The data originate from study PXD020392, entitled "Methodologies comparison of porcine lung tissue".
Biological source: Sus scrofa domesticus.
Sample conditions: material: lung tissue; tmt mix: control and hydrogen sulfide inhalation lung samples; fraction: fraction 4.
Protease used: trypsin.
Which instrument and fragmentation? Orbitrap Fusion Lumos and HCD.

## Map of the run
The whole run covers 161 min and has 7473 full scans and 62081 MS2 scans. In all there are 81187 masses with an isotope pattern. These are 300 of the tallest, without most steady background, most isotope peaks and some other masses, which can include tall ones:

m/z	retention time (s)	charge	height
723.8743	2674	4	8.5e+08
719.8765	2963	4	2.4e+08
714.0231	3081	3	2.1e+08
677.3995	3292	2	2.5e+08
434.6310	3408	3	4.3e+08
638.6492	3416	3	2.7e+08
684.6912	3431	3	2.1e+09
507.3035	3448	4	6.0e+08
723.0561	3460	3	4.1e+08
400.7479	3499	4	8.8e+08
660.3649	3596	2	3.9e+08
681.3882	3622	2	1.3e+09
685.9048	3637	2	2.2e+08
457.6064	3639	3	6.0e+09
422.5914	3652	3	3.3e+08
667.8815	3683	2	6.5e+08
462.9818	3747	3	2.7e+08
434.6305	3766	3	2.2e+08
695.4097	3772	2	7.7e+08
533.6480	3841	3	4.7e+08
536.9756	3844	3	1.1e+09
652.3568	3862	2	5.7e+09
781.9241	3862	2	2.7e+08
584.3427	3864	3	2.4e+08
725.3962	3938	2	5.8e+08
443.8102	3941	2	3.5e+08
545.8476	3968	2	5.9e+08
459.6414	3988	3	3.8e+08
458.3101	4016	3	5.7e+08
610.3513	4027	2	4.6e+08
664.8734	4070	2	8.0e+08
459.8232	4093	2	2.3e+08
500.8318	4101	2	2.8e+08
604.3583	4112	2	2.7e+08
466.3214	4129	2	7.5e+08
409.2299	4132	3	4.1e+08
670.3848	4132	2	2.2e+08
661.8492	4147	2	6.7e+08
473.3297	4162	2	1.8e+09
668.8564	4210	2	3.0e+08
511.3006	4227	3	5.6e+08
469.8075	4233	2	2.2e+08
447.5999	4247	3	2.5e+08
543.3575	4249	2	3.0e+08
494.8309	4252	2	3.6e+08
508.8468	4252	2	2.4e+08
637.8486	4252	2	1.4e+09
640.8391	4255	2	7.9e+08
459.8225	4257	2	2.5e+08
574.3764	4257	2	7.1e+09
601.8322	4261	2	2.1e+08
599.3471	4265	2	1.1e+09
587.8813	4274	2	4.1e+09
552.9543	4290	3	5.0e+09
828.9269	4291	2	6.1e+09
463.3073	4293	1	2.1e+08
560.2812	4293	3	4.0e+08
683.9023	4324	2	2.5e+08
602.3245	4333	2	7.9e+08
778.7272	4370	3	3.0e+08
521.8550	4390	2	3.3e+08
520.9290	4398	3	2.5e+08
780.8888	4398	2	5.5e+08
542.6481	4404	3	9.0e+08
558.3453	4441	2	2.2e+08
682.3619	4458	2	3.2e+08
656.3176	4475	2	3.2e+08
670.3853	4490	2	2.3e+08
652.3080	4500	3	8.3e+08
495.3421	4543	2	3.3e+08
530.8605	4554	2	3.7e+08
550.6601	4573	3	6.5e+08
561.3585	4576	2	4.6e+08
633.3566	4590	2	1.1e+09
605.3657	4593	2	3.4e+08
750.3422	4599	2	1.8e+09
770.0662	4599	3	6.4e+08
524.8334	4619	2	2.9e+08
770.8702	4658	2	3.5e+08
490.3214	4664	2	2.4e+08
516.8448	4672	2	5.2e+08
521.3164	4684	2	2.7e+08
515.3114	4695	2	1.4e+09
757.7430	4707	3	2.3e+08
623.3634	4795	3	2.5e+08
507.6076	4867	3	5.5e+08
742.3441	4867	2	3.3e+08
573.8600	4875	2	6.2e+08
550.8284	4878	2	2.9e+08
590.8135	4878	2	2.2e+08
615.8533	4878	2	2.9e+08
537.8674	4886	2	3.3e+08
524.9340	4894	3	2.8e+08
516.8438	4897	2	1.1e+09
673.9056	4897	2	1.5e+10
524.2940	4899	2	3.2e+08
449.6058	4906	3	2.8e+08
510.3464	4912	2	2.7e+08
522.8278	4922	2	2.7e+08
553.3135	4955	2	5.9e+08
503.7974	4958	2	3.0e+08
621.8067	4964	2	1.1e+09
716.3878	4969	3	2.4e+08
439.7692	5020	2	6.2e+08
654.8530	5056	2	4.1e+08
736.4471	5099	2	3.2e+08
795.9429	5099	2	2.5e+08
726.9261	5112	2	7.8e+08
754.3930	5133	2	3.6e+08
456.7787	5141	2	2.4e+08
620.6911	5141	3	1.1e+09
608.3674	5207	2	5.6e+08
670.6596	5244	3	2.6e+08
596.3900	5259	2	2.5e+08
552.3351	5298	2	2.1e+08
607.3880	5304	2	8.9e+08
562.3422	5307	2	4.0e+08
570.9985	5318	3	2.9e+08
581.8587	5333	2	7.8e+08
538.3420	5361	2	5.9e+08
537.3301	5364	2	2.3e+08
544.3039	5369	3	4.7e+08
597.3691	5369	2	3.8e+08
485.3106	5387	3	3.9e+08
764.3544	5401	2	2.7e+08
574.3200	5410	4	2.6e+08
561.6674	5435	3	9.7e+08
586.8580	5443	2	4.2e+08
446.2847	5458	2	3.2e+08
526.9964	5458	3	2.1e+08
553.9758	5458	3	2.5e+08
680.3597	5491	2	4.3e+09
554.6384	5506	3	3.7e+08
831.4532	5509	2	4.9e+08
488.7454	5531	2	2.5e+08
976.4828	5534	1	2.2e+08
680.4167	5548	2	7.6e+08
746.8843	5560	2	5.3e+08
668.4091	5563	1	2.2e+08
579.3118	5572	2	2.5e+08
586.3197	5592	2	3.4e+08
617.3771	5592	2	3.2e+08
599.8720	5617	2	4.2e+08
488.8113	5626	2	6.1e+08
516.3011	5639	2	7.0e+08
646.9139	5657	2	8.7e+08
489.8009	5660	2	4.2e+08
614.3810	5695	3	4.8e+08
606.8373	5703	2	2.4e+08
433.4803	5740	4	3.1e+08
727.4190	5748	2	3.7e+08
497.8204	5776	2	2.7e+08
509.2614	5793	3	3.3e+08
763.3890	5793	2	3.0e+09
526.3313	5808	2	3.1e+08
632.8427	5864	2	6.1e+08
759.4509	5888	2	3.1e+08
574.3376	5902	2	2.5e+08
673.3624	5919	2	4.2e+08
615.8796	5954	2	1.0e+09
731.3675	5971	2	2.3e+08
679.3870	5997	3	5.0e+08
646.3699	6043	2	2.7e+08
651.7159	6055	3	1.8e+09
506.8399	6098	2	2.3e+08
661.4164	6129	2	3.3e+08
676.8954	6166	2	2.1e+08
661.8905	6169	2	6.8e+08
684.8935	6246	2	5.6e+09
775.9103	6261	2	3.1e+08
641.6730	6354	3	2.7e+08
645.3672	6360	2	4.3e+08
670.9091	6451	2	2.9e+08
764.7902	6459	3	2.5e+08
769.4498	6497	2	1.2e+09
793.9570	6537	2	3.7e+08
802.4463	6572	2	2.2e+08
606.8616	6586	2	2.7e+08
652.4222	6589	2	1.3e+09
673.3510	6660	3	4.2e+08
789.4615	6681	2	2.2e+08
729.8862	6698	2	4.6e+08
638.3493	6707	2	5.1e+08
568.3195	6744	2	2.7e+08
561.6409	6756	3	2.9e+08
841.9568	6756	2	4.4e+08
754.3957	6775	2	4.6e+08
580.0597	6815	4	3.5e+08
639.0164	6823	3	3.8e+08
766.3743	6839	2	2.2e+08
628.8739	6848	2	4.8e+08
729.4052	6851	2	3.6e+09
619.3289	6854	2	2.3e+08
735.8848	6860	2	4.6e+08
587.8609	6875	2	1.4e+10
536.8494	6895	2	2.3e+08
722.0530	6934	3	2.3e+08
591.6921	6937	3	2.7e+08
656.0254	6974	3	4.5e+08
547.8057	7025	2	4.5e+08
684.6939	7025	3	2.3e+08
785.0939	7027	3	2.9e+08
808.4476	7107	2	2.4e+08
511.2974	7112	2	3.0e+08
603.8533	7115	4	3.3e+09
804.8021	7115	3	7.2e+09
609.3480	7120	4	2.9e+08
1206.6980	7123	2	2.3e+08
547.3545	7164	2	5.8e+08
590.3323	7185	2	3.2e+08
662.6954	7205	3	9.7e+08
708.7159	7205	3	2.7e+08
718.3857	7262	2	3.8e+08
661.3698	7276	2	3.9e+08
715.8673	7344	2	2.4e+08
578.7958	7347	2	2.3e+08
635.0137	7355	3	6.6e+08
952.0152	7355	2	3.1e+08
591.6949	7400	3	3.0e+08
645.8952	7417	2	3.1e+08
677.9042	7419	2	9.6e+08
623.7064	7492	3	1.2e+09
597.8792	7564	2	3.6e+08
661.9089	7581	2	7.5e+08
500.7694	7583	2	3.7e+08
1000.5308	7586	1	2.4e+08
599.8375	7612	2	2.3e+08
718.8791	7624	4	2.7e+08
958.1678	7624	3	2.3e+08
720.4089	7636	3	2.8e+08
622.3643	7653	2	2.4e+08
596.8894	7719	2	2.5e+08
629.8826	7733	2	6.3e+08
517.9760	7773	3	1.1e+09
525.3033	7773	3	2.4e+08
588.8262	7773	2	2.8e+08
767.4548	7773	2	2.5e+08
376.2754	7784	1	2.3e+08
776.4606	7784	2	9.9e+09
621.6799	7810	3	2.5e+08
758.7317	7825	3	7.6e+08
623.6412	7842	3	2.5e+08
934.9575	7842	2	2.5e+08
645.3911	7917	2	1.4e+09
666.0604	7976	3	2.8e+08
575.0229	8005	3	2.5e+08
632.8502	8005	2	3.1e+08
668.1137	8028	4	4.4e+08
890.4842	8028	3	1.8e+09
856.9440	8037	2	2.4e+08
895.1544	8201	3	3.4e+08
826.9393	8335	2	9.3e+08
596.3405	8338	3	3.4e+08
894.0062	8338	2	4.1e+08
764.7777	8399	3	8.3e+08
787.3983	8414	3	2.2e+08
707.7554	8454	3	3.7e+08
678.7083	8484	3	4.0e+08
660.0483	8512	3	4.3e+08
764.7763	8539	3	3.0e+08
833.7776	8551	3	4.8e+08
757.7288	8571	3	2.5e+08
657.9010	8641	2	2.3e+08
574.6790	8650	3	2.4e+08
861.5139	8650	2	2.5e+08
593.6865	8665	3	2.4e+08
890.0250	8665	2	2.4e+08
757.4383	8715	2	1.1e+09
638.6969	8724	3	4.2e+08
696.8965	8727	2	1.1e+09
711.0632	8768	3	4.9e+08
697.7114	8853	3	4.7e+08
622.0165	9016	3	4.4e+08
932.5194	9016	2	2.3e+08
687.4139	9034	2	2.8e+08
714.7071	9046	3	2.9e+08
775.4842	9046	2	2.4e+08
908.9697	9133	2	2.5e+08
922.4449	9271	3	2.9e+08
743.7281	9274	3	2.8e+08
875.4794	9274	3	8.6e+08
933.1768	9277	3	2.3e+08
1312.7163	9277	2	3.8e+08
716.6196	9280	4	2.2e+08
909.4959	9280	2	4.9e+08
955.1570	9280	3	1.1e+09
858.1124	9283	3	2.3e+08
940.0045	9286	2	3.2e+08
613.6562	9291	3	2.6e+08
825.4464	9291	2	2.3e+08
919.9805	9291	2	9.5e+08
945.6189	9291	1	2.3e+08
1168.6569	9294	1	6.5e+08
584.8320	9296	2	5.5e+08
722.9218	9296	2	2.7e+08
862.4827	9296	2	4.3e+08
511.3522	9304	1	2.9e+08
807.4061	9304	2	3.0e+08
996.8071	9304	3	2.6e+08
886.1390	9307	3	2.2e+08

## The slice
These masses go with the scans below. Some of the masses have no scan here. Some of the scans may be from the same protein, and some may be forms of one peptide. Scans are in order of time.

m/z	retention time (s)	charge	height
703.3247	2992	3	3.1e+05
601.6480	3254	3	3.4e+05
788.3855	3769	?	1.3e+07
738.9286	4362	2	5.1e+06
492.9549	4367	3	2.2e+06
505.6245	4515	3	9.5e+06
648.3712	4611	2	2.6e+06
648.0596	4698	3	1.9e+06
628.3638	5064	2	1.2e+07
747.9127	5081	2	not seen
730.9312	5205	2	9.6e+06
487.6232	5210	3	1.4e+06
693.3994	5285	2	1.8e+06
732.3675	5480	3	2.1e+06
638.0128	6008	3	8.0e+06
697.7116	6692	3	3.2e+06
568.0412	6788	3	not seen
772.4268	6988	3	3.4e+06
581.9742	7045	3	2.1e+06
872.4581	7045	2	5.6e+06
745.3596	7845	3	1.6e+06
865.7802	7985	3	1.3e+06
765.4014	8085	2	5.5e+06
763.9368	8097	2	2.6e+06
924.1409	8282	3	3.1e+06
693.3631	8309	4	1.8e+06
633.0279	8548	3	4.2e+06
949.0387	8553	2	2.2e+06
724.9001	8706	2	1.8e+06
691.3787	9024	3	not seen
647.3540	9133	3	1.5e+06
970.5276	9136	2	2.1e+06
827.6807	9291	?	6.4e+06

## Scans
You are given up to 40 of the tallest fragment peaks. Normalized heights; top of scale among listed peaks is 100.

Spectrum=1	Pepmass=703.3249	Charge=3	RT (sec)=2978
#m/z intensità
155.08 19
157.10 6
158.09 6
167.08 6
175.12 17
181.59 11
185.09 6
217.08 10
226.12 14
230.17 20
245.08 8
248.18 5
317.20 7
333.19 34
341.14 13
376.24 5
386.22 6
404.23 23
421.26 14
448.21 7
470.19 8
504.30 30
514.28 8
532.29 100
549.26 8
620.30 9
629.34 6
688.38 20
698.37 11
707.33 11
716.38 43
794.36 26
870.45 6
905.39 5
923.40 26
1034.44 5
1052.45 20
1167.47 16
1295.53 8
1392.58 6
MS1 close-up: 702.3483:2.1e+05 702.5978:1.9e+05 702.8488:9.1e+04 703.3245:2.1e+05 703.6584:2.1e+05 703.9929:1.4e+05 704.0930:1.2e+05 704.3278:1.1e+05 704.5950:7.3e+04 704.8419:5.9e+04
Ions assigned: no assignments
Top hit: unassigned

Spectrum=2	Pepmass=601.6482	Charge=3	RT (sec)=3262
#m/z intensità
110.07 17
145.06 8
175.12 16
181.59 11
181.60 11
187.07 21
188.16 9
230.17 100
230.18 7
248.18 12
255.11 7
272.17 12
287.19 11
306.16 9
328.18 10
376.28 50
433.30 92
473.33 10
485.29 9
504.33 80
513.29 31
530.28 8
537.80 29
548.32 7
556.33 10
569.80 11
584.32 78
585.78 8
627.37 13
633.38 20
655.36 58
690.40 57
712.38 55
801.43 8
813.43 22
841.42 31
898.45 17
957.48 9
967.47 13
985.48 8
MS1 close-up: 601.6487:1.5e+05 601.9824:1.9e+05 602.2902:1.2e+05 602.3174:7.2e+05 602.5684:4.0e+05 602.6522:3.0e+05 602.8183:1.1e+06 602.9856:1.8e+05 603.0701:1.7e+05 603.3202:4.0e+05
Ions assigned: 376.28 [y1]; 433.30 [y2]; 504.33 [y3]; 633.38 [y4]; 690.40 [y5]; 287.19 [b1]; 513.29 [b3]; 584.32 [b4]; 655.36 [b5]; 712.38 [b6]; 841.42 [b7]; 898.45 [b8]; 985.48 [b9]; 801.43 [y6-NH3]; 967.47 [b9-H2O]; 485.29 [a3]; 556.33 [a4]; 627.37 [a5]; 813.43 [a7]; 957.48 [a9]; 145.06 [internal-GS]; 187.07 [internal-GE]; 230.17 [whole tag]
Top hit: (+229.16)-GPEAAGEGSQGEAGK(+229.16), probability 0.99
Source protein: Speckle targeted PIP5K1A-regulated poly(A) polymerase (TUT1, A0A8D1BZG7)

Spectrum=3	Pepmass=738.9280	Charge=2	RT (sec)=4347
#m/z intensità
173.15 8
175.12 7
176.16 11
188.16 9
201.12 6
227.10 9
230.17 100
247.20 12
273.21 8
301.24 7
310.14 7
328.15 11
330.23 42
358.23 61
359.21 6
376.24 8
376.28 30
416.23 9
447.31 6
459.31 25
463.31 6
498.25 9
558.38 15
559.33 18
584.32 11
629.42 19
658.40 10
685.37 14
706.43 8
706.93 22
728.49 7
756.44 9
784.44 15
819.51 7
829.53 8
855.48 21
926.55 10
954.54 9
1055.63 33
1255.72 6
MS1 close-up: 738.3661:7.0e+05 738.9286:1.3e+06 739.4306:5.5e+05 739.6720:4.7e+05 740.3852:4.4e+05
Ions assigned: 376.28 [y1]; 358.23 [b1]; 584.32 [b3]; 685.37 [b4]; 784.44 [b5]; 855.48 [b6]; 954.54 [b7]; 459.31 [y2-CH4SO]; 558.38 [y3-CH4SO]; 629.42 [y4-CH4SO]; 728.49 [y5-CH4SO]; 829.53 [y6-CH4SO]; 1055.63 [y8-CH4SO]; 330.23 [a1]; 756.44 [a5]; 926.55 [a7]; 706.93 [parent-CH4SO++]; 310.14 [internal-PET-H2O]; 328.15 [internal-PET]; 498.25 [internal-PETVA]; 230.17 [whole tag]
Top hit: (+229.16)-QPETVAVM(+15.99)K(+229.16), probability 0.99
Source protein: Carboxypeptidase M (CPM, A0A287AW11)

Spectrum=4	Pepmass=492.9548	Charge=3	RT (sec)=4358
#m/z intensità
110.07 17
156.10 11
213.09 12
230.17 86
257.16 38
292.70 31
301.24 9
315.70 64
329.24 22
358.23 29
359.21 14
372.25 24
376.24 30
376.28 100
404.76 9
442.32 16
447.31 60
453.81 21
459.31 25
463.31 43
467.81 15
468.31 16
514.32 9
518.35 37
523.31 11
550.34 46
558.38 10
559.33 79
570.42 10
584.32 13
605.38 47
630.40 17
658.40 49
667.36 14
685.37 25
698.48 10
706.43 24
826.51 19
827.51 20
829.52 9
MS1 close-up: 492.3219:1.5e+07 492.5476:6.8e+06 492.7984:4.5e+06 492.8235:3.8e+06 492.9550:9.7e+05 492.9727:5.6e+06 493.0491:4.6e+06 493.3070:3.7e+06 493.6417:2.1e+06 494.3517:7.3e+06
The same neutral mass as scan 3, at another charge and at about the same time. The peaks in common include that scan's b1, b3, b4 and y1.
Ions assigned: 376.28 [y1]; 523.31 [y2]; 358.23 [b1]; 584.32 [b3]; 685.37 [b4]; 459.31 [y2-CH4SO]; 558.38 [y3-CH4SO]; 667.36 [b4-H2O]; 230.17 [whole tag]
Top hit: (+229.16)-QPETVAVM(+15.99)K(+229.16), probability 0.99
Source protein: Carboxypeptidase M (CPM, A0A287AW11)

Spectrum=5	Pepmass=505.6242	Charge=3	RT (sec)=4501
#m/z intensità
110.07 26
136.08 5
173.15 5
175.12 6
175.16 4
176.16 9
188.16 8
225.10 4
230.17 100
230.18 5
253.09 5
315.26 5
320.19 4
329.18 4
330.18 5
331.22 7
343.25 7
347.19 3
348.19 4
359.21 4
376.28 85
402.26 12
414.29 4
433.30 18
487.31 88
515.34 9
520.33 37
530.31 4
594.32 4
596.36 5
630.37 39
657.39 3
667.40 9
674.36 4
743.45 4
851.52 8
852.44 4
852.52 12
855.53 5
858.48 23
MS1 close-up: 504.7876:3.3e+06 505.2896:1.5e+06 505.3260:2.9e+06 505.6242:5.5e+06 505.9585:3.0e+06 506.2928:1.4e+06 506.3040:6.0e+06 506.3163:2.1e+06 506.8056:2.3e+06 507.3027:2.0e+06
Ions assigned: 376.28 [y1]; 433.30 [y2]; 520.33 [y3]; 657.39 [y4]; 331.22 [b1]; 402.26 [b2]; 515.34 [b3]; 630.37 [b4]; 743.45 [b5]; 858.48 [b6]; 320.19 [y4-H2O++]; 225.10 [internal-HS]; 253.09 [internal-DH]; 110.07 [imm. H]; 230.17 [whole tag]
Top hit: (+229.16)-TALDLDHSGK(+229.16), probability 0.99
Source protein: Switch-associated protein 70 (SWAP70, A0A0B8RVF9)

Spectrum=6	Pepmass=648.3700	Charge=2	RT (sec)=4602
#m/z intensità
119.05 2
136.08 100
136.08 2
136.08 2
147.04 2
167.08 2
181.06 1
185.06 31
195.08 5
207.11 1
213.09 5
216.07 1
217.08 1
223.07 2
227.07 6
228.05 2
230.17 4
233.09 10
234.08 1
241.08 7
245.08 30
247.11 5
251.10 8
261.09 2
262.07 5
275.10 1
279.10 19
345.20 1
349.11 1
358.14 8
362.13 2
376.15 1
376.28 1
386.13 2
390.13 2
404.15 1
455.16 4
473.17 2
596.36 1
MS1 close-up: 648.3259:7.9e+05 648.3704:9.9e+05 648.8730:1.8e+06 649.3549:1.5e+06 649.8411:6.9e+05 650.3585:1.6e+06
Ions assigned: 376.28 [y1]; 596.36 [y3]; 345.20 [b1]; 136.08 [imm. Y]; 230.17 [whole tag]
Top hit: (+229.16)-DNLQGYK(+229.16), probability 0.85
Source protein: TBC1 domain family member 2B (A0A480I2V9)

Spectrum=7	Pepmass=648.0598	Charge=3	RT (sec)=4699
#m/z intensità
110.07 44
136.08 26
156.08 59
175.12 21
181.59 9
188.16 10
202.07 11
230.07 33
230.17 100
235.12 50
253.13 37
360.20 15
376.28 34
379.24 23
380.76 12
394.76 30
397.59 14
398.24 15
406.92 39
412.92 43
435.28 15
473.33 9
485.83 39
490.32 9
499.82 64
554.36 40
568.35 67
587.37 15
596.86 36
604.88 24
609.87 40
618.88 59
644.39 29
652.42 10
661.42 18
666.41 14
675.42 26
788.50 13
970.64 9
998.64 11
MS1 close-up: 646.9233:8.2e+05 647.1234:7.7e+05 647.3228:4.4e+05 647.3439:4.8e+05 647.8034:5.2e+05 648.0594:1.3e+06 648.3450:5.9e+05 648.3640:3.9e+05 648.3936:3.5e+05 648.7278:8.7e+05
Ions assigned: 156.08 [y1]; 253.13 [y2]; 788.50 [b3]; 394.76 [b3++]; 998.64 [b5]; 499.82 [b5++]; 568.35 [b6++]; 618.88 [b7++]; 675.42 [b8++]; 235.12 [y2-H2O]; 609.87 [b7-H2O++]; 666.41 [b8-H2O++]; 970.64 [a5]; 110.07 [imm. H]; 230.17 [whole tag]
Top hit: (+229.16)-SNK(+229.16)PIHTIILNPH, probability 0.99
Source protein: Calcium/calmodulin-dependent protein kinase type II subunit delta (CAMK2D, Q95266)

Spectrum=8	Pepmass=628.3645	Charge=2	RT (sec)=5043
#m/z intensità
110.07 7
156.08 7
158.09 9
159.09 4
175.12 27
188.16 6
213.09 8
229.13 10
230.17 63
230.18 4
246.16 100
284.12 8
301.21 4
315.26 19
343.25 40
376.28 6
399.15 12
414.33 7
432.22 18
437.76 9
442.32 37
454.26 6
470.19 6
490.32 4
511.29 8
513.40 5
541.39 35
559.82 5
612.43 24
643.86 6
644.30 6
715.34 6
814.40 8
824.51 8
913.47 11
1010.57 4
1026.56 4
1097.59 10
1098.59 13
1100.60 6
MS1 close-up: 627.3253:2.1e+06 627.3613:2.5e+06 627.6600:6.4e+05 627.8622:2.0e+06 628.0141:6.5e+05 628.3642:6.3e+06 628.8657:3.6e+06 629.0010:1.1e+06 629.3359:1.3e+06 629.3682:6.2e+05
Ions assigned: 175.12 [y1]; 246.16 [y2]; 432.22 [y4]; 644.30 [y6]; 715.34 [y7]; 814.40 [y8]; 913.47 [y9]; 343.25 [b1]; 442.32 [b2]; 541.39 [b3]; 612.43 [b4]; 824.51 [b6]; 1010.57 [b8]; 158.09 [y1-NH3]; 229.13 [y2-NH3]; 315.26 [a1]; 414.33 [a2]; 513.40 [a3]; 213.09 [internal-PD]; 284.12 [internal-APD]; 399.15 [internal-PDAD]; 470.19 [internal-PDADA]; 230.17 [whole tag]
Top hit: (+229.16)-LVVAPDADAR, probability 0.99
Source protein: Zinc transporter (SLC30A7, A0A0B8RT70)

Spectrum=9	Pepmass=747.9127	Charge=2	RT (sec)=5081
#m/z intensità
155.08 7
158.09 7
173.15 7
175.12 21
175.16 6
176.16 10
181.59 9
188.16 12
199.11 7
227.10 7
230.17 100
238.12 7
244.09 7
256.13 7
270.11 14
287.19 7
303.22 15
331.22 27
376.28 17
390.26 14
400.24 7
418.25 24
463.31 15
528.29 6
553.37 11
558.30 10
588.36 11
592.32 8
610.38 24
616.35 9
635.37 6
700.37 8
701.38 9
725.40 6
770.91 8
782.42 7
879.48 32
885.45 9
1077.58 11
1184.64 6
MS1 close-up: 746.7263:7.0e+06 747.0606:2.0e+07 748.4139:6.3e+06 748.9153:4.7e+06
Ions assigned: 376.28 [y1]; 463.31 [y2]; 610.38 [y3]; 725.40 [y4]; 782.42 [y5]; 879.48 [y6]; 1077.58 [y8]; 331.22 [b1]; 418.25 [b2]; 616.35 [b4]; 885.45 [b7]; 400.24 [b2-H2O]; 303.22 [a1]; 390.26 [a2]; 588.36 [a4]; 155.08 [internal-PG]; 199.11 [internal-PT]; 238.12 [internal-TPG-H2O]; 256.13 [internal-TPG]; 270.11 [internal-PGD]; 230.17 [whole tag]
Top hit: (+229.16)-TSPTPGDFSK(+229.16), probability 0.99
Source protein: TBC1 domain family member 2B (A0A480I2V9)

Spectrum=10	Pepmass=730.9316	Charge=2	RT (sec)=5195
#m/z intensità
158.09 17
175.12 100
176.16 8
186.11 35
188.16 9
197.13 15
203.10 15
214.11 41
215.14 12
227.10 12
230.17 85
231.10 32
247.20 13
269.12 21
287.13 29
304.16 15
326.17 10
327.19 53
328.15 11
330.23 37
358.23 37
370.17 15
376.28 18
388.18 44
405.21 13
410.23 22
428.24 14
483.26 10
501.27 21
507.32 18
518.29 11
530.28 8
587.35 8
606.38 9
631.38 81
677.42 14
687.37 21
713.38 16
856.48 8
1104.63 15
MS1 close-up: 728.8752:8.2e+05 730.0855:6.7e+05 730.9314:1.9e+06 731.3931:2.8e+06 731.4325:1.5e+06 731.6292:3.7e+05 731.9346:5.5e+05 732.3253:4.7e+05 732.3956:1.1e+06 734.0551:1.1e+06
Compared with scan 4, this peptide measures about 15.99 Da lighter. Shared peaks include scan 4's b1 and y1. Shifted by that mass: that scan's y2 to 507.32.
Ions assigned: 376.28 [y1]; 507.32 [y2]; 606.38 [y3]; 677.42 [y4]; 358.23 [b1]; 330.23 [a1]; 230.17 [whole tag]
Top hit: (+229.16)-QPETVAVMK(+229.16), probability 0.90
Source protein: Carboxypeptidase M (CPM, A0A287AW11)

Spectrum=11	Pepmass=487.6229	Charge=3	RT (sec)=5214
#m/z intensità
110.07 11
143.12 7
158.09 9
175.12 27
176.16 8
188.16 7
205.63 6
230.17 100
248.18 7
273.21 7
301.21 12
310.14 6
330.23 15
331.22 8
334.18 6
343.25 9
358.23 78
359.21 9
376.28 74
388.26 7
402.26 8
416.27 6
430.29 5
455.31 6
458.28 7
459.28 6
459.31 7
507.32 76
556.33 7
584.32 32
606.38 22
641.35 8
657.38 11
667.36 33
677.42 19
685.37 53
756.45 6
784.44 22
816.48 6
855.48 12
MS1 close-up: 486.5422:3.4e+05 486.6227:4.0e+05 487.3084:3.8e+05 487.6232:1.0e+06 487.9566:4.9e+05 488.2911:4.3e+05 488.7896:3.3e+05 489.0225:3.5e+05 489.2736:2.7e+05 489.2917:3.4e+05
The same neutral mass as scan 10, at another charge and at about the same time. Recurring here: that scan's b1, y1, y2, y3 and y4.
Ions assigned: 376.28 [y1]; 507.32 [y2]; 606.38 [y3]; 677.42 [y4]; 358.23 [b1]; 584.32 [b3]; 685.37 [b4]; 784.44 [b5]; 855.48 [b6]; 667.36 [b4-H2O]; 330.23 [a1]; 556.33 [a3]; 657.38 [a4]; 756.45 [a5]; 230.17 [whole tag]
Top hit: (+229.16)-QPETVAVMK(+229.16), probability 0.99
Source protein: Carboxypeptidase M (CPM, A0A287AW11)

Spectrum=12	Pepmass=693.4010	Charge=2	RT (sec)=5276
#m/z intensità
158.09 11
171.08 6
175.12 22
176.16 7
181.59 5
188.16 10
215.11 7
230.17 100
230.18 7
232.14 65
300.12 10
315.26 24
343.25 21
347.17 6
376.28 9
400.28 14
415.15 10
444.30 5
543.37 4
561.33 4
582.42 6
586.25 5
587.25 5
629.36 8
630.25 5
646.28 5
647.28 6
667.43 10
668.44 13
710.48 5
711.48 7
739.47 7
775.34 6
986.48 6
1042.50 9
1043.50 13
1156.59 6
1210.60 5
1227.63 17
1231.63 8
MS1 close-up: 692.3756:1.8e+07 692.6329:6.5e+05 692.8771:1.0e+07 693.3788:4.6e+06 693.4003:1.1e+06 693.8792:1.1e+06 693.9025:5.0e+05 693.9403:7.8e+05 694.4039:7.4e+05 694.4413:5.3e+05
Ions assigned: 175.12 [y1]; 343.25 [b1]; 444.30 [b2]; 543.37 [b3]; 158.09 [y1-NH3]; 315.26 [a1]; 230.17 [whole tag]
Top hit: (+229.16)-ITVQASPGLDR, probability 0.90
Source protein: Mitogen-activated protein kinase kinase kinase (MAP3K11, A0A8D1T652)

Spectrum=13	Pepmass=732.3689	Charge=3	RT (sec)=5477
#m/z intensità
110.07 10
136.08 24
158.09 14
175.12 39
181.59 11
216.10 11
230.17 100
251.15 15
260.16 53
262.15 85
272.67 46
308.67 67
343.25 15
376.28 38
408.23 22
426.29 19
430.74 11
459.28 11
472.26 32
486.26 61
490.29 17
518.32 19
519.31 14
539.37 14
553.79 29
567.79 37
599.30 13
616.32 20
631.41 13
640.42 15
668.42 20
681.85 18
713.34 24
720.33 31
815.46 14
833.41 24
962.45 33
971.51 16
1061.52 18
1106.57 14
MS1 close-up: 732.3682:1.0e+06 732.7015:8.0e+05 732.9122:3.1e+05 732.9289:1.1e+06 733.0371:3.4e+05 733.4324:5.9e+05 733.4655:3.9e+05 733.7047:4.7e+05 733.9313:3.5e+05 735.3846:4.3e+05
Ions assigned: 175.12 [y1]; 262.15 [y2]; 720.33 [y6]; 833.41 [y7]; 962.45 [y8]; 1061.52 [y9]; 251.15 [b2++]; 616.32 [b3]; 308.67 [b3++]; 971.51 [b7]; 486.26 [b7++]; 567.79 [b8++]; 681.85 [b10++]; 158.09 [y1-NH3]; 599.30 [b3-NH3]; 713.34 [b5-NH3]; 216.10 [internal-SQ]; 136.08 [imm. Y]; 230.17 [whole tag]
Top hit: (+229.16)-DRDGGIQYVELSQQDSR, probability 0.99
Source protein: Ig-like domain-containing protein (A0A8D1HCX0)

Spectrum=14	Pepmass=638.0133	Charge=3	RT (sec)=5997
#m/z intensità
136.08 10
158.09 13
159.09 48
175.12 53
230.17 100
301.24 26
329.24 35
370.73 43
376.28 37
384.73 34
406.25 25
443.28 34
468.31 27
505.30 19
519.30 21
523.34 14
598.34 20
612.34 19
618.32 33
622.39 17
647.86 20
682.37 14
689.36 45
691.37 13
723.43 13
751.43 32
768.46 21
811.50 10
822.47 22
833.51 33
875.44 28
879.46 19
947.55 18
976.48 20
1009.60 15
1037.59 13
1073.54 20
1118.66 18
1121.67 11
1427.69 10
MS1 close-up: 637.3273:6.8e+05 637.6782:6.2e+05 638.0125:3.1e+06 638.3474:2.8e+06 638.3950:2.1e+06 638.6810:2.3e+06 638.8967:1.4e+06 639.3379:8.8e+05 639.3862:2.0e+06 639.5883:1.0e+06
Ions assigned: 175.12 [y1]; 618.32 [y5]; 689.36 [y6]; 875.44 [y7]; 976.48 [y8]; 1073.54 [y9]; 1427.69 [y13]; 329.24 [b1]; 768.46 [b5]; 384.73 [b5++]; 1037.59 [b8]; 519.30 [b8++]; 612.34 [b9++]; 647.86 [b10++]; 691.37 [b11++]; 158.09 [y1-NH3]; 468.31 [b2-NH3]; 622.39 [b4-NH3]; 751.43 [b5-NH3]; 822.47 [b6-NH3]; 682.37 [b11-H2O++]; 301.24 [a1]; 1009.60 [a8]; 159.09 [imm. W]; 230.17 [whole tag]
Top hit: (+229.16)-VRPGEAPTWASLQDR, probability 0.99
Source protein: Ig-like domain-containing protein (A0A8D1HCX0)

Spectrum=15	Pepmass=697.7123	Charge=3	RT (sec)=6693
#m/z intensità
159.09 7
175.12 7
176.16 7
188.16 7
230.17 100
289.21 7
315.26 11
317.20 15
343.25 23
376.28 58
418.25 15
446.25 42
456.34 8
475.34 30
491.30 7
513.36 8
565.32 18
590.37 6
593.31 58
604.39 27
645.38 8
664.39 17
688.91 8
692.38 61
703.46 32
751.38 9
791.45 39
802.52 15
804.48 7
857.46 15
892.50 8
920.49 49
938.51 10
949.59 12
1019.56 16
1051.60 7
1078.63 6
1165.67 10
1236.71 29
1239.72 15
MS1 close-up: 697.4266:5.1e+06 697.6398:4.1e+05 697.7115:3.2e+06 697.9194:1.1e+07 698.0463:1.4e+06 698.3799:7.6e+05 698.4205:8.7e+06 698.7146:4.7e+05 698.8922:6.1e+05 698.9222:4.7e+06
Ions assigned: 175.12 [y1]; 751.38 [y6]; 645.38 [b4]; 857.46 [b6]; 892.50 [b14-H2O++]; 159.09 [imm. W]; 230.17 [whole tag]
Top hit: (+42.01)-SGTK(+229.16)PDILWAPHQVDR, probability 0.90
Source protein: GATOR2 complex protein MIOS (MIOS, A0A8D1D608)
Apparently also in the isolation window: (+229.16)-SEFVVEVK(+229.16), charge 2, m/z 697.92; its peaks: 376.28 [y1]; 446.25 [b2]; 475.34 [y2]; 593.31 [b3]; 604.39 [y3]; 692.38 [b4]; 703.46 [y4]; 791.45 [b5]; 802.52 [y5]; 920.49 [b6]; 949.59 [y6]; 1019.56 [b7]; 1078.63 [y7]

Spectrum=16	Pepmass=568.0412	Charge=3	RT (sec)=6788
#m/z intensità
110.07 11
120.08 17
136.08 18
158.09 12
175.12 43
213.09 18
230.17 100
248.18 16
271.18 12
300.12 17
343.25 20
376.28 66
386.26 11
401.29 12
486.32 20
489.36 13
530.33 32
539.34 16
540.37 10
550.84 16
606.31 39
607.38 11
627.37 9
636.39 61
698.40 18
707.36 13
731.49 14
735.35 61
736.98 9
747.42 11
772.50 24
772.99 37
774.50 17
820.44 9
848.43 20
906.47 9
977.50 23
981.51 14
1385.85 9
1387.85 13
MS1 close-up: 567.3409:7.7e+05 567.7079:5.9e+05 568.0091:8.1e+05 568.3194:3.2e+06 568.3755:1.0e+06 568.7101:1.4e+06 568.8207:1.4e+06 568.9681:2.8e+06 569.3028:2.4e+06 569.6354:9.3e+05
Ions assigned: 376.28 [y1]; 489.36 [y2]; 731.49 [y4]; 386.26 [b2]; 486.32 [b5++]; 550.84 [b6++]; 607.38 [b7++]; 230.17 [whole tag]
Top hit: (+229.16)-GVLK(+229.16)DELLK(+229.16), probability 0.99
Source protein: Switch-associated protein 70 (SWAP70, A0A0B8RVF9)

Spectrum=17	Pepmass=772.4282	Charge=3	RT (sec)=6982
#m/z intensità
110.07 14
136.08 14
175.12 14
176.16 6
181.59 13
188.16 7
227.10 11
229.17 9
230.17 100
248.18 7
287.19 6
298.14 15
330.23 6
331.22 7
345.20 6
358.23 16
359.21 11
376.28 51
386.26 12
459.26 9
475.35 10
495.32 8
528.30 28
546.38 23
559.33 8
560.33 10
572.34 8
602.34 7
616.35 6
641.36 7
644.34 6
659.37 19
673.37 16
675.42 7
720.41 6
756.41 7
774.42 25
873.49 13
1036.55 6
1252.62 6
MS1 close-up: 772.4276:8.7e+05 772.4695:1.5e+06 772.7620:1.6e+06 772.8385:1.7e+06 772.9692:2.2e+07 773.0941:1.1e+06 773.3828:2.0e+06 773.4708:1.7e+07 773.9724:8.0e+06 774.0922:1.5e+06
Ions assigned: 359.21 [b1]; 559.33 [b3]; 673.37 [b4]; 774.42 [b5]; 873.49 [b6]; 1036.55 [b7]; 1252.62 [b9]; 756.41 [b5-H2O]; 331.22 [a1]; 110.07 [imm. H]; 136.08 [imm. Y]; 230.17 [whole tag]
Top hit: (+229.16)-ESLNTVYSEVHK(+229.16)PASVP, probability 0.85
Source protein: Ig-like domain-containing protein (A0A8D1HCX0)

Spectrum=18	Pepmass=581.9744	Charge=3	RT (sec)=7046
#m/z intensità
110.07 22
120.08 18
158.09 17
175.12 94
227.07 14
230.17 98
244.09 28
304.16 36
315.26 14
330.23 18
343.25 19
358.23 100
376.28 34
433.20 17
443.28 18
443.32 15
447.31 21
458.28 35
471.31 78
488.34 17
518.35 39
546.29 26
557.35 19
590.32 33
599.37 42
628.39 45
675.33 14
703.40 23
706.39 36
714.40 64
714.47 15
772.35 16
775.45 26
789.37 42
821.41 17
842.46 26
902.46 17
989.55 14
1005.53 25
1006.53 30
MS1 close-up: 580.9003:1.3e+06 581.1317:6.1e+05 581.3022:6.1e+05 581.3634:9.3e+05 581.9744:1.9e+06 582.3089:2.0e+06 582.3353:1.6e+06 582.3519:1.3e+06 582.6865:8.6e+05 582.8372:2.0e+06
Ions assigned: 175.12 [y1]; 304.16 [y2]; 433.20 [y3]; 546.29 [y4]; 675.33 [y5]; 789.37 [y6]; 902.46 [y7]; 358.23 [b1]; 471.31 [b2]; 599.37 [b3]; 714.40 [b4]; 842.46 [b5]; 158.09 [y1-NH3]; 772.35 [y6-NH3]; 330.23 [a1]; 443.32 [a2]; 244.09 [internal-QD]; 230.17 [whole tag]
Top hit: (+229.16)-QIQDQLNELEER, probability 0.99
Source protein: RNA polymerase-associated protein RTF1 homolog (RTF1, A0A0B8S016)
Apparently also in the isolation window: (+229.16)-IDVAFVDR, charge 2, m/z 582.34; its peaks: 458.28 [b2]; 557.35 [b3]; 628.39 [b4]; 706.39 [y6]; 775.45 [b5]; 821.41 [y7]; 989.55 [b7]

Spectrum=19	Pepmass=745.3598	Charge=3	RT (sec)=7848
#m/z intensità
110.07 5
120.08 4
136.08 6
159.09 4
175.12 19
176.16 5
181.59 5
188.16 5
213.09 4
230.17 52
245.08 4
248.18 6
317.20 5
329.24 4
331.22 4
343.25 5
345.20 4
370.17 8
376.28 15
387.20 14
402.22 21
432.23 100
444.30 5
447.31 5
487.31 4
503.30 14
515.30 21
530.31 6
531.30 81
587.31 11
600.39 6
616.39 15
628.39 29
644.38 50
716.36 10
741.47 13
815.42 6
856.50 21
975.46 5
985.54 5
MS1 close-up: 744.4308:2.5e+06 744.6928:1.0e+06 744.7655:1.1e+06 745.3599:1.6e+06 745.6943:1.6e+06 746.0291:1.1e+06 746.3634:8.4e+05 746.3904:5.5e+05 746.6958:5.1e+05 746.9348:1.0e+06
Ions assigned: 175.12 [y1]; 387.20 [y3]; 587.31 [y5]; 716.36 [y6]; 815.42 [y7]; 975.46 [y8]; 402.22 [b2]; 515.30 [b3]; 628.39 [b4]; 741.47 [b5]; 856.50 [b6]; 985.54 [b7]; 370.17 [y3-NH3]; 487.31 [a3]; 600.39 [a4]; 230.17 [whole tag]
Top hit: (+229.16)-GDILLDENC(+57.02)C(+57.02)VESLPDR, probability 0.99
Source protein: Switch-associated protein 70 (SWAP70, A0A0B8RVF9)

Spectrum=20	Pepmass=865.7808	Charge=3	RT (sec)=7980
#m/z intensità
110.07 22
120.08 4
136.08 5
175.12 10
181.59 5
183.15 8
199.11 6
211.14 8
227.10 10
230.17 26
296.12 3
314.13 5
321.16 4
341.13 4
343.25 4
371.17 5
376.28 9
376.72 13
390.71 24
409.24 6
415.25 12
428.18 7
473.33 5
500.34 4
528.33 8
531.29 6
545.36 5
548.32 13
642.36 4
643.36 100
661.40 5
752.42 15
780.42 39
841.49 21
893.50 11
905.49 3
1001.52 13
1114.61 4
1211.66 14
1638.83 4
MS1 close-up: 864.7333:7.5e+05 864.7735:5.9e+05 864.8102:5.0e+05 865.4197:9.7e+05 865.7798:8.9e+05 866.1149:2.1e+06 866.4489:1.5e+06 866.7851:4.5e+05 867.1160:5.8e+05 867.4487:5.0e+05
Ions assigned: 175.12 [y1]; 548.32 [y4]; 661.40 [y5]; 905.49 [y7]; 415.25 [b2]; 528.33 [b3]; 643.36 [b4]; 780.42 [b5]; 390.71 [b5++]; 893.50 [b6]; 321.16 [y2-NH3]; 531.29 [y4-NH3]; 841.49 [y7-CH4SO]; 1001.52 [y8-CH4SO]; 1114.61 [y9-CH4SO]; 1211.66 [y10-CH4SO]; 1638.83 [y14-CH4SO]; 500.34 [a3]; 752.42 [a5]; 183.15 [internal-IP-CO]; 199.11 [internal-PE-CO]; 211.14 [internal-IP]; 227.10 [internal-PE]; 296.12 [internal-PES-H2O]; 314.13 [internal-PES]; 371.17 [internal-PLC(+57.02)]; 428.18 [internal-PESN]; 110.07 [imm. H]; 136.08 [imm. Y]; 230.17 [whole tag]
Top hit: (+229.16)-GQLDHIPESNPLC(+57.02)PM(+15.99)IPLYR, probability 0.90
Source protein: Carboxypeptidase M (CPM, A0A287AW11)

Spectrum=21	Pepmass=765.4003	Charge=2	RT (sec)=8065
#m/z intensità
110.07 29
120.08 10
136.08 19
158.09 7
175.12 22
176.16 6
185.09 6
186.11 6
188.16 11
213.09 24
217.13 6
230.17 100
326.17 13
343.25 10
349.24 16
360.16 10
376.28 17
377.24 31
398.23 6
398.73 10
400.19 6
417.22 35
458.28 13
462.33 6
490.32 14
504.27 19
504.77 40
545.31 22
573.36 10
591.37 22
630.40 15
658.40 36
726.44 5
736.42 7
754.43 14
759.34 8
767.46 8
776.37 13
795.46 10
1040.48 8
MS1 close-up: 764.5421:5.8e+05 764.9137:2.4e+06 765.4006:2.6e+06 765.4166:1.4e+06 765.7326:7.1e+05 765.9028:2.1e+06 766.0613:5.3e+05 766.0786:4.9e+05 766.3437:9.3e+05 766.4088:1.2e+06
Ions assigned: 175.12 [y1]; 417.22 [y3]; 776.37 [y6]; 1040.48 [y8]; 377.24 [b1]; 490.32 [b2]; 591.37 [b3]; 754.43 [b4]; 158.09 [y1-NH3]; 400.19 [y3-NH3]; 759.34 [y6-NH3]; 573.36 [b3-H2O]; 736.42 [b4-H2O]; 349.24 [a1]; 462.33 [a2]; 726.44 [a4]; 360.16 [internal-PFD]; 120.08 [imm. F]; 136.08 [imm. Y]; 230.17 [whole tag]
Top hit: (+229.16)-FITYPFDQNR, probability 0.99
Source protein: RNA polymerase II-associated factor 1 homolog (PAF1, A0A0B8RTE2)

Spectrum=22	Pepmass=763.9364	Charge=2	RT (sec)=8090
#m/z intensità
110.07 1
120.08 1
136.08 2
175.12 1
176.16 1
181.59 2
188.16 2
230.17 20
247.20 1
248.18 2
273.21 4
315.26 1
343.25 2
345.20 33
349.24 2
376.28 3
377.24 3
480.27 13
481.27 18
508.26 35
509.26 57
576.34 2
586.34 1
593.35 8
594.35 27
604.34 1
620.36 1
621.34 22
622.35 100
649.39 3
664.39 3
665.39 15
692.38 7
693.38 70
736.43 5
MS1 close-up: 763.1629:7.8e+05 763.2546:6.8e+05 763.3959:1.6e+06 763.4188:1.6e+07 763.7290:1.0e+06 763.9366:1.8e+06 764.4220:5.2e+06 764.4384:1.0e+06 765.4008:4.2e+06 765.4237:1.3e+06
Ions assigned: 376.28 [y1]; 343.25 [b1]; 586.34 [b3]; 315.26 [a1]; 120.08 [imm. F]; 230.17 [whole tag]
Top hit: (+229.16)-LQDSMSIFK(+229.16), probability 0.90
Source protein: TBC1 domain family member 2B (A0A480I2V9)

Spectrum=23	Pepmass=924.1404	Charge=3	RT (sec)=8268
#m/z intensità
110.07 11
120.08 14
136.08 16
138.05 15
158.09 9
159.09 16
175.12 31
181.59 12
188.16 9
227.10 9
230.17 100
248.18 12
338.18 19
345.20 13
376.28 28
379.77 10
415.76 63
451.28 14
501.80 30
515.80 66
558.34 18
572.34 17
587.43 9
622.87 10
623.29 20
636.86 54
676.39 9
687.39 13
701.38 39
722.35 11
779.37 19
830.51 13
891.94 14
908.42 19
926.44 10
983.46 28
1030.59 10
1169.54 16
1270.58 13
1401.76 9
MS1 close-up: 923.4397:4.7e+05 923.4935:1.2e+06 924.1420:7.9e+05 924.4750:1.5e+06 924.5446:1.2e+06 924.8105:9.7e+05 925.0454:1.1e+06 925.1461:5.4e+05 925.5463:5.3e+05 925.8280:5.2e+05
Ions assigned: 175.12 [y1]; 338.18 [y2]; 722.35 [y6]; 779.37 [y7]; 926.44 [y8]; 983.46 [y9]; 1169.54 [y10]; 1270.58 [y11]; 587.43 [b1]; 830.51 [b3]; 415.76 [b3++]; 451.28 [b4++]; 1030.59 [b5]; 515.80 [b5++]; 572.34 [b6++]; 636.86 [b7++]; 1401.76 [b8]; 701.38 [b8++]; 158.09 [y1-NH3]; 908.42 [y8-H2O]; 120.08 [imm. F]; 136.08 [imm. Y]; 159.09 [imm. W]; 230.17 [whole tag]
Top hit: (+229.16)-K(+229.16)QDAELEEVTWGFGPASEYR, probability 0.99
Source protein: Ig-like domain-containing protein (A0A8D1HCX0)

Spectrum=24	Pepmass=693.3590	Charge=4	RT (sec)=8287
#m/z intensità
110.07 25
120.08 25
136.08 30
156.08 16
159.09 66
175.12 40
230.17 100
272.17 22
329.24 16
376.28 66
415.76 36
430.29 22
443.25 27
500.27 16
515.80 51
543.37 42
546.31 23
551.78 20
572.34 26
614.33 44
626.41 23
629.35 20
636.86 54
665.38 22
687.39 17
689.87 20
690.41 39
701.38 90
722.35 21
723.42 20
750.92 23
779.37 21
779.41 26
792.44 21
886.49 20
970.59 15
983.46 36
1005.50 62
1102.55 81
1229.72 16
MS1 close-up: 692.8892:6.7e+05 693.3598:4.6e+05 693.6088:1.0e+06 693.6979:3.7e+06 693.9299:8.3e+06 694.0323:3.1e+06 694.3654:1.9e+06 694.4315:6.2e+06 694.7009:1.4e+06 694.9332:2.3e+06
Same neutral mass as scan 23, at another charge and at about the same time. The peaks in common include scan 23's b5++, b6++, b7++, b8++, y1, y6, y7 and y9.
Ions assigned: 175.12 [y1]; 722.35 [y6]; 779.37 [y7]; 983.46 [y9]; 415.76 [b3++]; 515.80 [b5++]; 572.34 [b6++]; 636.86 [b7++]; 701.38 [b8++]; 750.92 [b9++]; 792.44 [b10-H2O++]; 120.08 [imm. F]; 136.08 [imm. Y]; 159.09 [imm. W]; 230.17 [whole tag]
Top hit: (+229.16)-K(+229.16)QDAELEEVTWGFGPASEYR, probability 0.99
Source protein: Ig-like domain-containing protein (A0A8D1HCX0)
Apparently also in the isolation window: (+229.16)-VTIM(+15.99)WTPPESPVTGYR, charge 3, m/z 693.70; its peaks: 430.29 [b2]; 543.37 [b3]; 690.41 [b4]; 779.41 [y7]; 1005.50 [y9]; 1102.55 [y10]

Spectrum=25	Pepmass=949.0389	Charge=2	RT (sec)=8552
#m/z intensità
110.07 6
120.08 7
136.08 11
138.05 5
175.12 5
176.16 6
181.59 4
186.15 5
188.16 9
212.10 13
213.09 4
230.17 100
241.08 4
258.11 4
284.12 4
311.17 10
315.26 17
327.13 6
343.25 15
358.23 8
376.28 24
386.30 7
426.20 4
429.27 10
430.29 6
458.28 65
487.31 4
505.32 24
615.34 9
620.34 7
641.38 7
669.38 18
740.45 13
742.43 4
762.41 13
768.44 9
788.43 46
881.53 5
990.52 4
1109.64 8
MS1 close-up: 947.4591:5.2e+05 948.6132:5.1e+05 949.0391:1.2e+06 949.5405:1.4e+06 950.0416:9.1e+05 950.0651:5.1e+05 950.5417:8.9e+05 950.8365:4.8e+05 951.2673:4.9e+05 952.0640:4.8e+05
Ions assigned: 376.28 [y1]; 505.32 [y2]; 620.34 [y3]; 788.43 [y5]; 343.25 [b1]; 458.28 [b2]; 669.38 [b4]; 768.44 [b5]; 881.53 [b6]; 1109.64 [b8]; 487.31 [y2-H2O]; 315.26 [a1]; 430.29 [a2]; 641.38 [a4]; 740.45 [a5]; 212.10 [internal-PN]; 213.09 [internal-DP]; 284.12 [internal-DPA]; 311.17 [internal-PNV]; 327.13 [internal-DPN]; 426.20 [internal-DPNV]; 230.17 [whole tag]
Top hit: (+229.16)-IDPNVLLDPADEK(+229.16), probability 0.99
Source protein: RNA polymerase II-associated factor 1 homolog (PAF1, A0A0B8RTE2)

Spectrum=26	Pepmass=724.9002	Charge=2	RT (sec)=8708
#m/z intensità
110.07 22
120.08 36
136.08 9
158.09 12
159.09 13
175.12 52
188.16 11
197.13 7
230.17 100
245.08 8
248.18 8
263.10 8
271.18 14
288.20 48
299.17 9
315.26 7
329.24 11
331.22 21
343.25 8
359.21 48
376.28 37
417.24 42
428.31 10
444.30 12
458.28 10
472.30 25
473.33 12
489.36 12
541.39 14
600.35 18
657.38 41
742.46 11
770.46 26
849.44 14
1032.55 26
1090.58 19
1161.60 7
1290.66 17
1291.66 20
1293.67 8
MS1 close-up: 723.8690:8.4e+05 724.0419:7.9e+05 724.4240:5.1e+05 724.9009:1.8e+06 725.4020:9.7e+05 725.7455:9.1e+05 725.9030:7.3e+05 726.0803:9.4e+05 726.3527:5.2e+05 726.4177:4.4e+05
Ions assigned: 175.12 [y1]; 288.20 [y2]; 417.24 [y3]; 849.44 [y7]; 1090.58 [y9]; 359.21 [b1]; 472.30 [b2]; 600.35 [b3]; 657.38 [b4]; 770.46 [b5]; 1032.55 [b7]; 1161.60 [b8]; 158.09 [y1-NH3]; 271.18 [y2-NH3]; 331.22 [a1]; 444.30 [a2]; 742.46 [a5]; 245.08 [internal-DE]; 263.10 [internal-FD]; 299.17 [internal-IQG]; 120.08 [imm. F]; 230.17 [whole tag]
Top hit: (+229.16)-EIQGLFDELR, probability 0.99
Source protein: Mitogen-activated protein kinase kinase kinase (MAP3K11, A0A8D1T652)

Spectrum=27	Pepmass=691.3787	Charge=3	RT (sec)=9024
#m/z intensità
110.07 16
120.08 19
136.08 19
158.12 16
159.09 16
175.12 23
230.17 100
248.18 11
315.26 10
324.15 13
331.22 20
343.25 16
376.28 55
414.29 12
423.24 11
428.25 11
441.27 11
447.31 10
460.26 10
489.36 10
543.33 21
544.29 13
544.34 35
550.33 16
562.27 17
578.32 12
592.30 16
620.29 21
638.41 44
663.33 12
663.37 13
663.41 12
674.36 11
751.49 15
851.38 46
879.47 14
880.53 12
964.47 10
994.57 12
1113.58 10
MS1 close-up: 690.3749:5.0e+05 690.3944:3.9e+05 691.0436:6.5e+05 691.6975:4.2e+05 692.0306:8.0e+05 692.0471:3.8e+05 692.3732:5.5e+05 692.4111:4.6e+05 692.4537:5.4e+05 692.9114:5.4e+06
Ions assigned: 175.12 [y1]; 851.38 [y6]; 964.47 [y7]; 331.22 [b1]; 638.41 [b4]; 751.49 [b5]; 880.53 [b6]; 994.57 [b7]; 136.08 [imm. Y]; 230.17 [whole tag]
Top hit: (+229.16)-TPPLLENILPQC(+57.02)YQR picked at isotope +1, probability 0.99
Source protein: Zinc transporter (SLC30A7, A0A0B8RT70)

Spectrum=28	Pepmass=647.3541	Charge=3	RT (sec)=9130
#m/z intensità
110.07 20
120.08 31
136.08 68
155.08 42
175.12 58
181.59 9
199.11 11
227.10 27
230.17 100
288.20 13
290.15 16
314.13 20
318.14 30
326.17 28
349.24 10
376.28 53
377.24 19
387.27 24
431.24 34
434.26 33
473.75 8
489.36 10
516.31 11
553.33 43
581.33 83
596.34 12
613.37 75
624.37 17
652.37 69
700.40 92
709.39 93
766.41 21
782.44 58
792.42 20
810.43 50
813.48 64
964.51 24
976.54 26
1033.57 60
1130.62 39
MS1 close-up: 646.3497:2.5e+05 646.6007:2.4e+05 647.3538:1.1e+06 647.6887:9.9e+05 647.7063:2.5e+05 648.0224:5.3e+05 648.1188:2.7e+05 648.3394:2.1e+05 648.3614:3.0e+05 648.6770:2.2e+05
Ions assigned: 175.12 [y1]; 288.20 [y2]; 387.27 [y3]; 516.31 [y4]; 613.37 [y5]; 700.40 [y6]; 813.48 [y7]; 976.54 [y8]; 1033.57 [y9]; 1130.62 [y10]; 377.24 [b1]; 434.26 [b2]; 581.33 [b3]; 652.37 [b4]; 709.39 [b5]; 810.43 [b6]; 964.51 [b8]; 596.34 [y5-NH3]; 792.42 [b6-H2O]; 349.24 [a1]; 553.33 [a3]; 624.37 [a4]; 782.44 [a6]; 155.08 [internal-PG]; 199.11 [internal-TP]; 227.10 [internal-PE]; 314.13 [internal-SPE]; 318.14 [internal-PGY]; 326.17 [internal-PEV]; 120.08 [imm. F]; 136.08 [imm. Y]; 230.17 [whole tag]
Top hit: (+229.16)-FGFAGTPGYLSPEVLR, probability 0.99
Source protein: Calcium/calmodulin-dependent protein kinase type II subunit delta (CAMK2D, Q95266)

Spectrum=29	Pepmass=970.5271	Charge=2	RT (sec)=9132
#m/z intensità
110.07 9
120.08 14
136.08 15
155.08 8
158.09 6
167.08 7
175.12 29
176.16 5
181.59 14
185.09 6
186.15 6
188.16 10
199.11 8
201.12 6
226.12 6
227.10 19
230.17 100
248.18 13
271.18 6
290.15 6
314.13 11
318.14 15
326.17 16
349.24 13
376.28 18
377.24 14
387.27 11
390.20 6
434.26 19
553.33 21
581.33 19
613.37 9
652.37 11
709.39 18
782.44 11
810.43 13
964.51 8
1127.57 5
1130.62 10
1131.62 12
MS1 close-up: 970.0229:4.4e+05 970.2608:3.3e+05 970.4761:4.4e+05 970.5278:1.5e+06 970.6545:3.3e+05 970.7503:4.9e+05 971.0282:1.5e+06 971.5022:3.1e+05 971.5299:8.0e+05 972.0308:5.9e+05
The same neutral mass as scan 28, at another charge and at about the same time. Recurring here: that scan's b4, b5, b6, b8, y1, y3, y5 and y10.
Ions assigned: 175.12 [y1]; 387.27 [y3]; 613.37 [y5]; 1130.62 [y10]; 377.24 [b1]; 434.26 [b2]; 581.33 [b3]; 652.37 [b4]; 709.39 [b5]; 810.43 [b6]; 964.51 [b8]; 1127.57 [b9]; 158.09 [y1-NH3]; 271.18 [y2-NH3]; 349.24 [a1]; 553.33 [a3]; 782.44 [a6]; 155.08 [internal-PG]; 167.08 [internal-SP-H2O]; 185.09 [internal-SP]; 199.11 [internal-TP]; 201.12 [internal-LS]; 227.10 [internal-PE]; 314.13 [internal-SPE]; 318.14 [internal-PGY]; 326.17 [internal-PEV]; 120.08 [imm. F]; 136.08 [imm. Y]; 230.17 [whole tag]; 1131.62 [y10 M+1]
Top hit: (+229.16)-FGFAGTPGYLSPEVLR, probability 0.99
Source protein: Calcium/calmodulin-dependent protein kinase type II subunit delta (CAMK2D, Q95266)

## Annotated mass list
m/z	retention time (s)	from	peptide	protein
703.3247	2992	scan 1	unlabelled	-
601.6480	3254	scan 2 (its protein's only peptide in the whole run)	(+229.16)-GPEAAGEGSQGEAGK(+229.16)	TUT1 (rests on one peptide)
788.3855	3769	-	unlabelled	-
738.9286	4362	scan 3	(+229.16)-QPETVAVM(+15.99)K(+229.16)	CPM
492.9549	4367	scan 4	(+229.16)-QPETVAVM(+15.99)K(+229.16)	CPM
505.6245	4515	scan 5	(+229.16)-TALDLDHSGK(+229.16)	SWAP70
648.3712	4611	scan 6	(+229.16)-DNLQGYK(+229.16)	TBC1 domain family member 2B (A0A480I2V9)
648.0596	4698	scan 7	(+229.16)-SNK(+229.16)PIHTIILNPH	CAMK2D
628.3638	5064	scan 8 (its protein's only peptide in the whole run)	(+229.16)-LVVAPDADAR	SLC30A7 (rests on one peptide)
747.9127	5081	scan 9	(+229.16)-TSPTPGDFSK(+229.16)	TBC1 domain family member 2B (A0A480I2V9)
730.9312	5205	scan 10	(+229.16)-QPETVAVMK(+229.16)	CPM
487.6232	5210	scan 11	(+229.16)-QPETVAVMK(+229.16)	CPM
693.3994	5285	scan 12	(+229.16)-ITVQASPGLDR	MAP3K11
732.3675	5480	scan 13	(+229.16)-DRDGGIQYVELSQQDSR	Ig-like domain-containing protein (A0A8D1HCX0)
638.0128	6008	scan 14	(+229.16)-VRPGEAPTWASLQDR	Ig-like domain-containing protein (A0A8D1HCX0)
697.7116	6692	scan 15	(+42.01)-SGTK(+229.16)PDILWAPHQVDR	MIOS
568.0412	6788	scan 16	(+229.16)-GVLK(+229.16)DELLK(+229.16)	SWAP70
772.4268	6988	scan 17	(+229.16)-ESLNTVYSEVHK(+229.16)PASVP	Ig-like domain-containing protein (A0A8D1HCX0)
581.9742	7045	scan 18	(+229.16)-QIQDQLNELEER	RTF1
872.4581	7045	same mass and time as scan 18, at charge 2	(+229.16)-QIQDQLNELEER	RTF1
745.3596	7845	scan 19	(+229.16)-GDILLDENC(+57.02)C(+57.02)VESLPDR	SWAP70
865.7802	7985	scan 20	(+229.16)-GQLDHIPESNPLC(+57.02)PM(+15.99)IPLYR	CPM
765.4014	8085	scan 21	(+229.16)-FITYPFDQNR	PAF1
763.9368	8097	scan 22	(+229.16)-LQDSMSIFK(+229.16)	TBC1 domain family member 2B (A0A480I2V9)
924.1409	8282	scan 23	(+229.16)-K(+229.16)QDAELEEVTWGFGPASEYR	Ig-like domain-containing protein (A0A8D1HCX0)
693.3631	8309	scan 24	(+229.16)-K(+229.16)QDAELEEVTWGFGPASEYR	Ig-like domain-containing protein (A0A8D1HCX0)
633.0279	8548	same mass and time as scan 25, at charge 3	(+229.16)-IDPNVLLDPADEK(+229.16)	PAF1
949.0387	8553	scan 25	(+229.16)-IDPNVLLDPADEK(+229.16)	PAF1
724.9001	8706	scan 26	(+229.16)-EIQGLFDELR	MAP3K11
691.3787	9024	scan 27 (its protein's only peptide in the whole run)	(+229.16)-TPPLLENILPQC(+57.02)YQR picked at isotope +1	SLC30A7 (rests on one peptide)
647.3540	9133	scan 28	(+229.16)-FGFAGTPGYLSPEVLR	CAMK2D
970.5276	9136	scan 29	(+229.16)-FGFAGTPGYLSPEVLR	CAMK2D
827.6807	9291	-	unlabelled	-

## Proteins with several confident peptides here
- Scans 3, 4, 10, 11 and 20: 2 peptides of Carboxypeptidase M (CPM, A0A287AW11). These scans cover residues 225-233 and 455-474 of its 500 residues.
- Scans 5, 16 and 19: 3 peptides of Switch-associated protein 70 (SWAP70, A0A0B8RVF9). These scans cover residues 2-10, 17-26 and 252-268 of its 585 residues.
- Scans 6, 9 and 22: 3 peptides of TBC1 domain family member 2B (A0A480I2V9). These scans cover residues 154-163, 492-498 and 879-887 of its 964 residues.
- Scans 7, 28 and 29: 2 peptides of Calcium/calmodulin-dependent protein kinase type II subunit delta (CAMK2D, Q95266). These scans cover residues 172-187 and 406-418 of its 499 residues.
- Scans 8 and 27: 2 peptides of Zinc transporter (SLC30A7, A0A0B8RT70). These scans cover residues 297-311 and 340-349 of its 376 residues.
- Scans 12 and 26: 2 peptides of Mitogen-activated protein kinase kinase kinase (MAP3K11, A0A8D1T652). These scans cover residues 403-412 and 503-513 of its 858 residues.
- Scans 13, 14, 17, 23 and 24: 4 peptides of Ig-like domain-containing protein (A0A8D1HCX0). These scans cover residues 91-110, 115-129, 330-346 and 362-378 of its 382 residues.
- Scans 21 and 25: 2 peptides of RNA polymerase II-associated factor 1 homolog (PAF1, A0A0B8RTE2). These scans cover residues 48-57 and 94-106 of its 532 residues.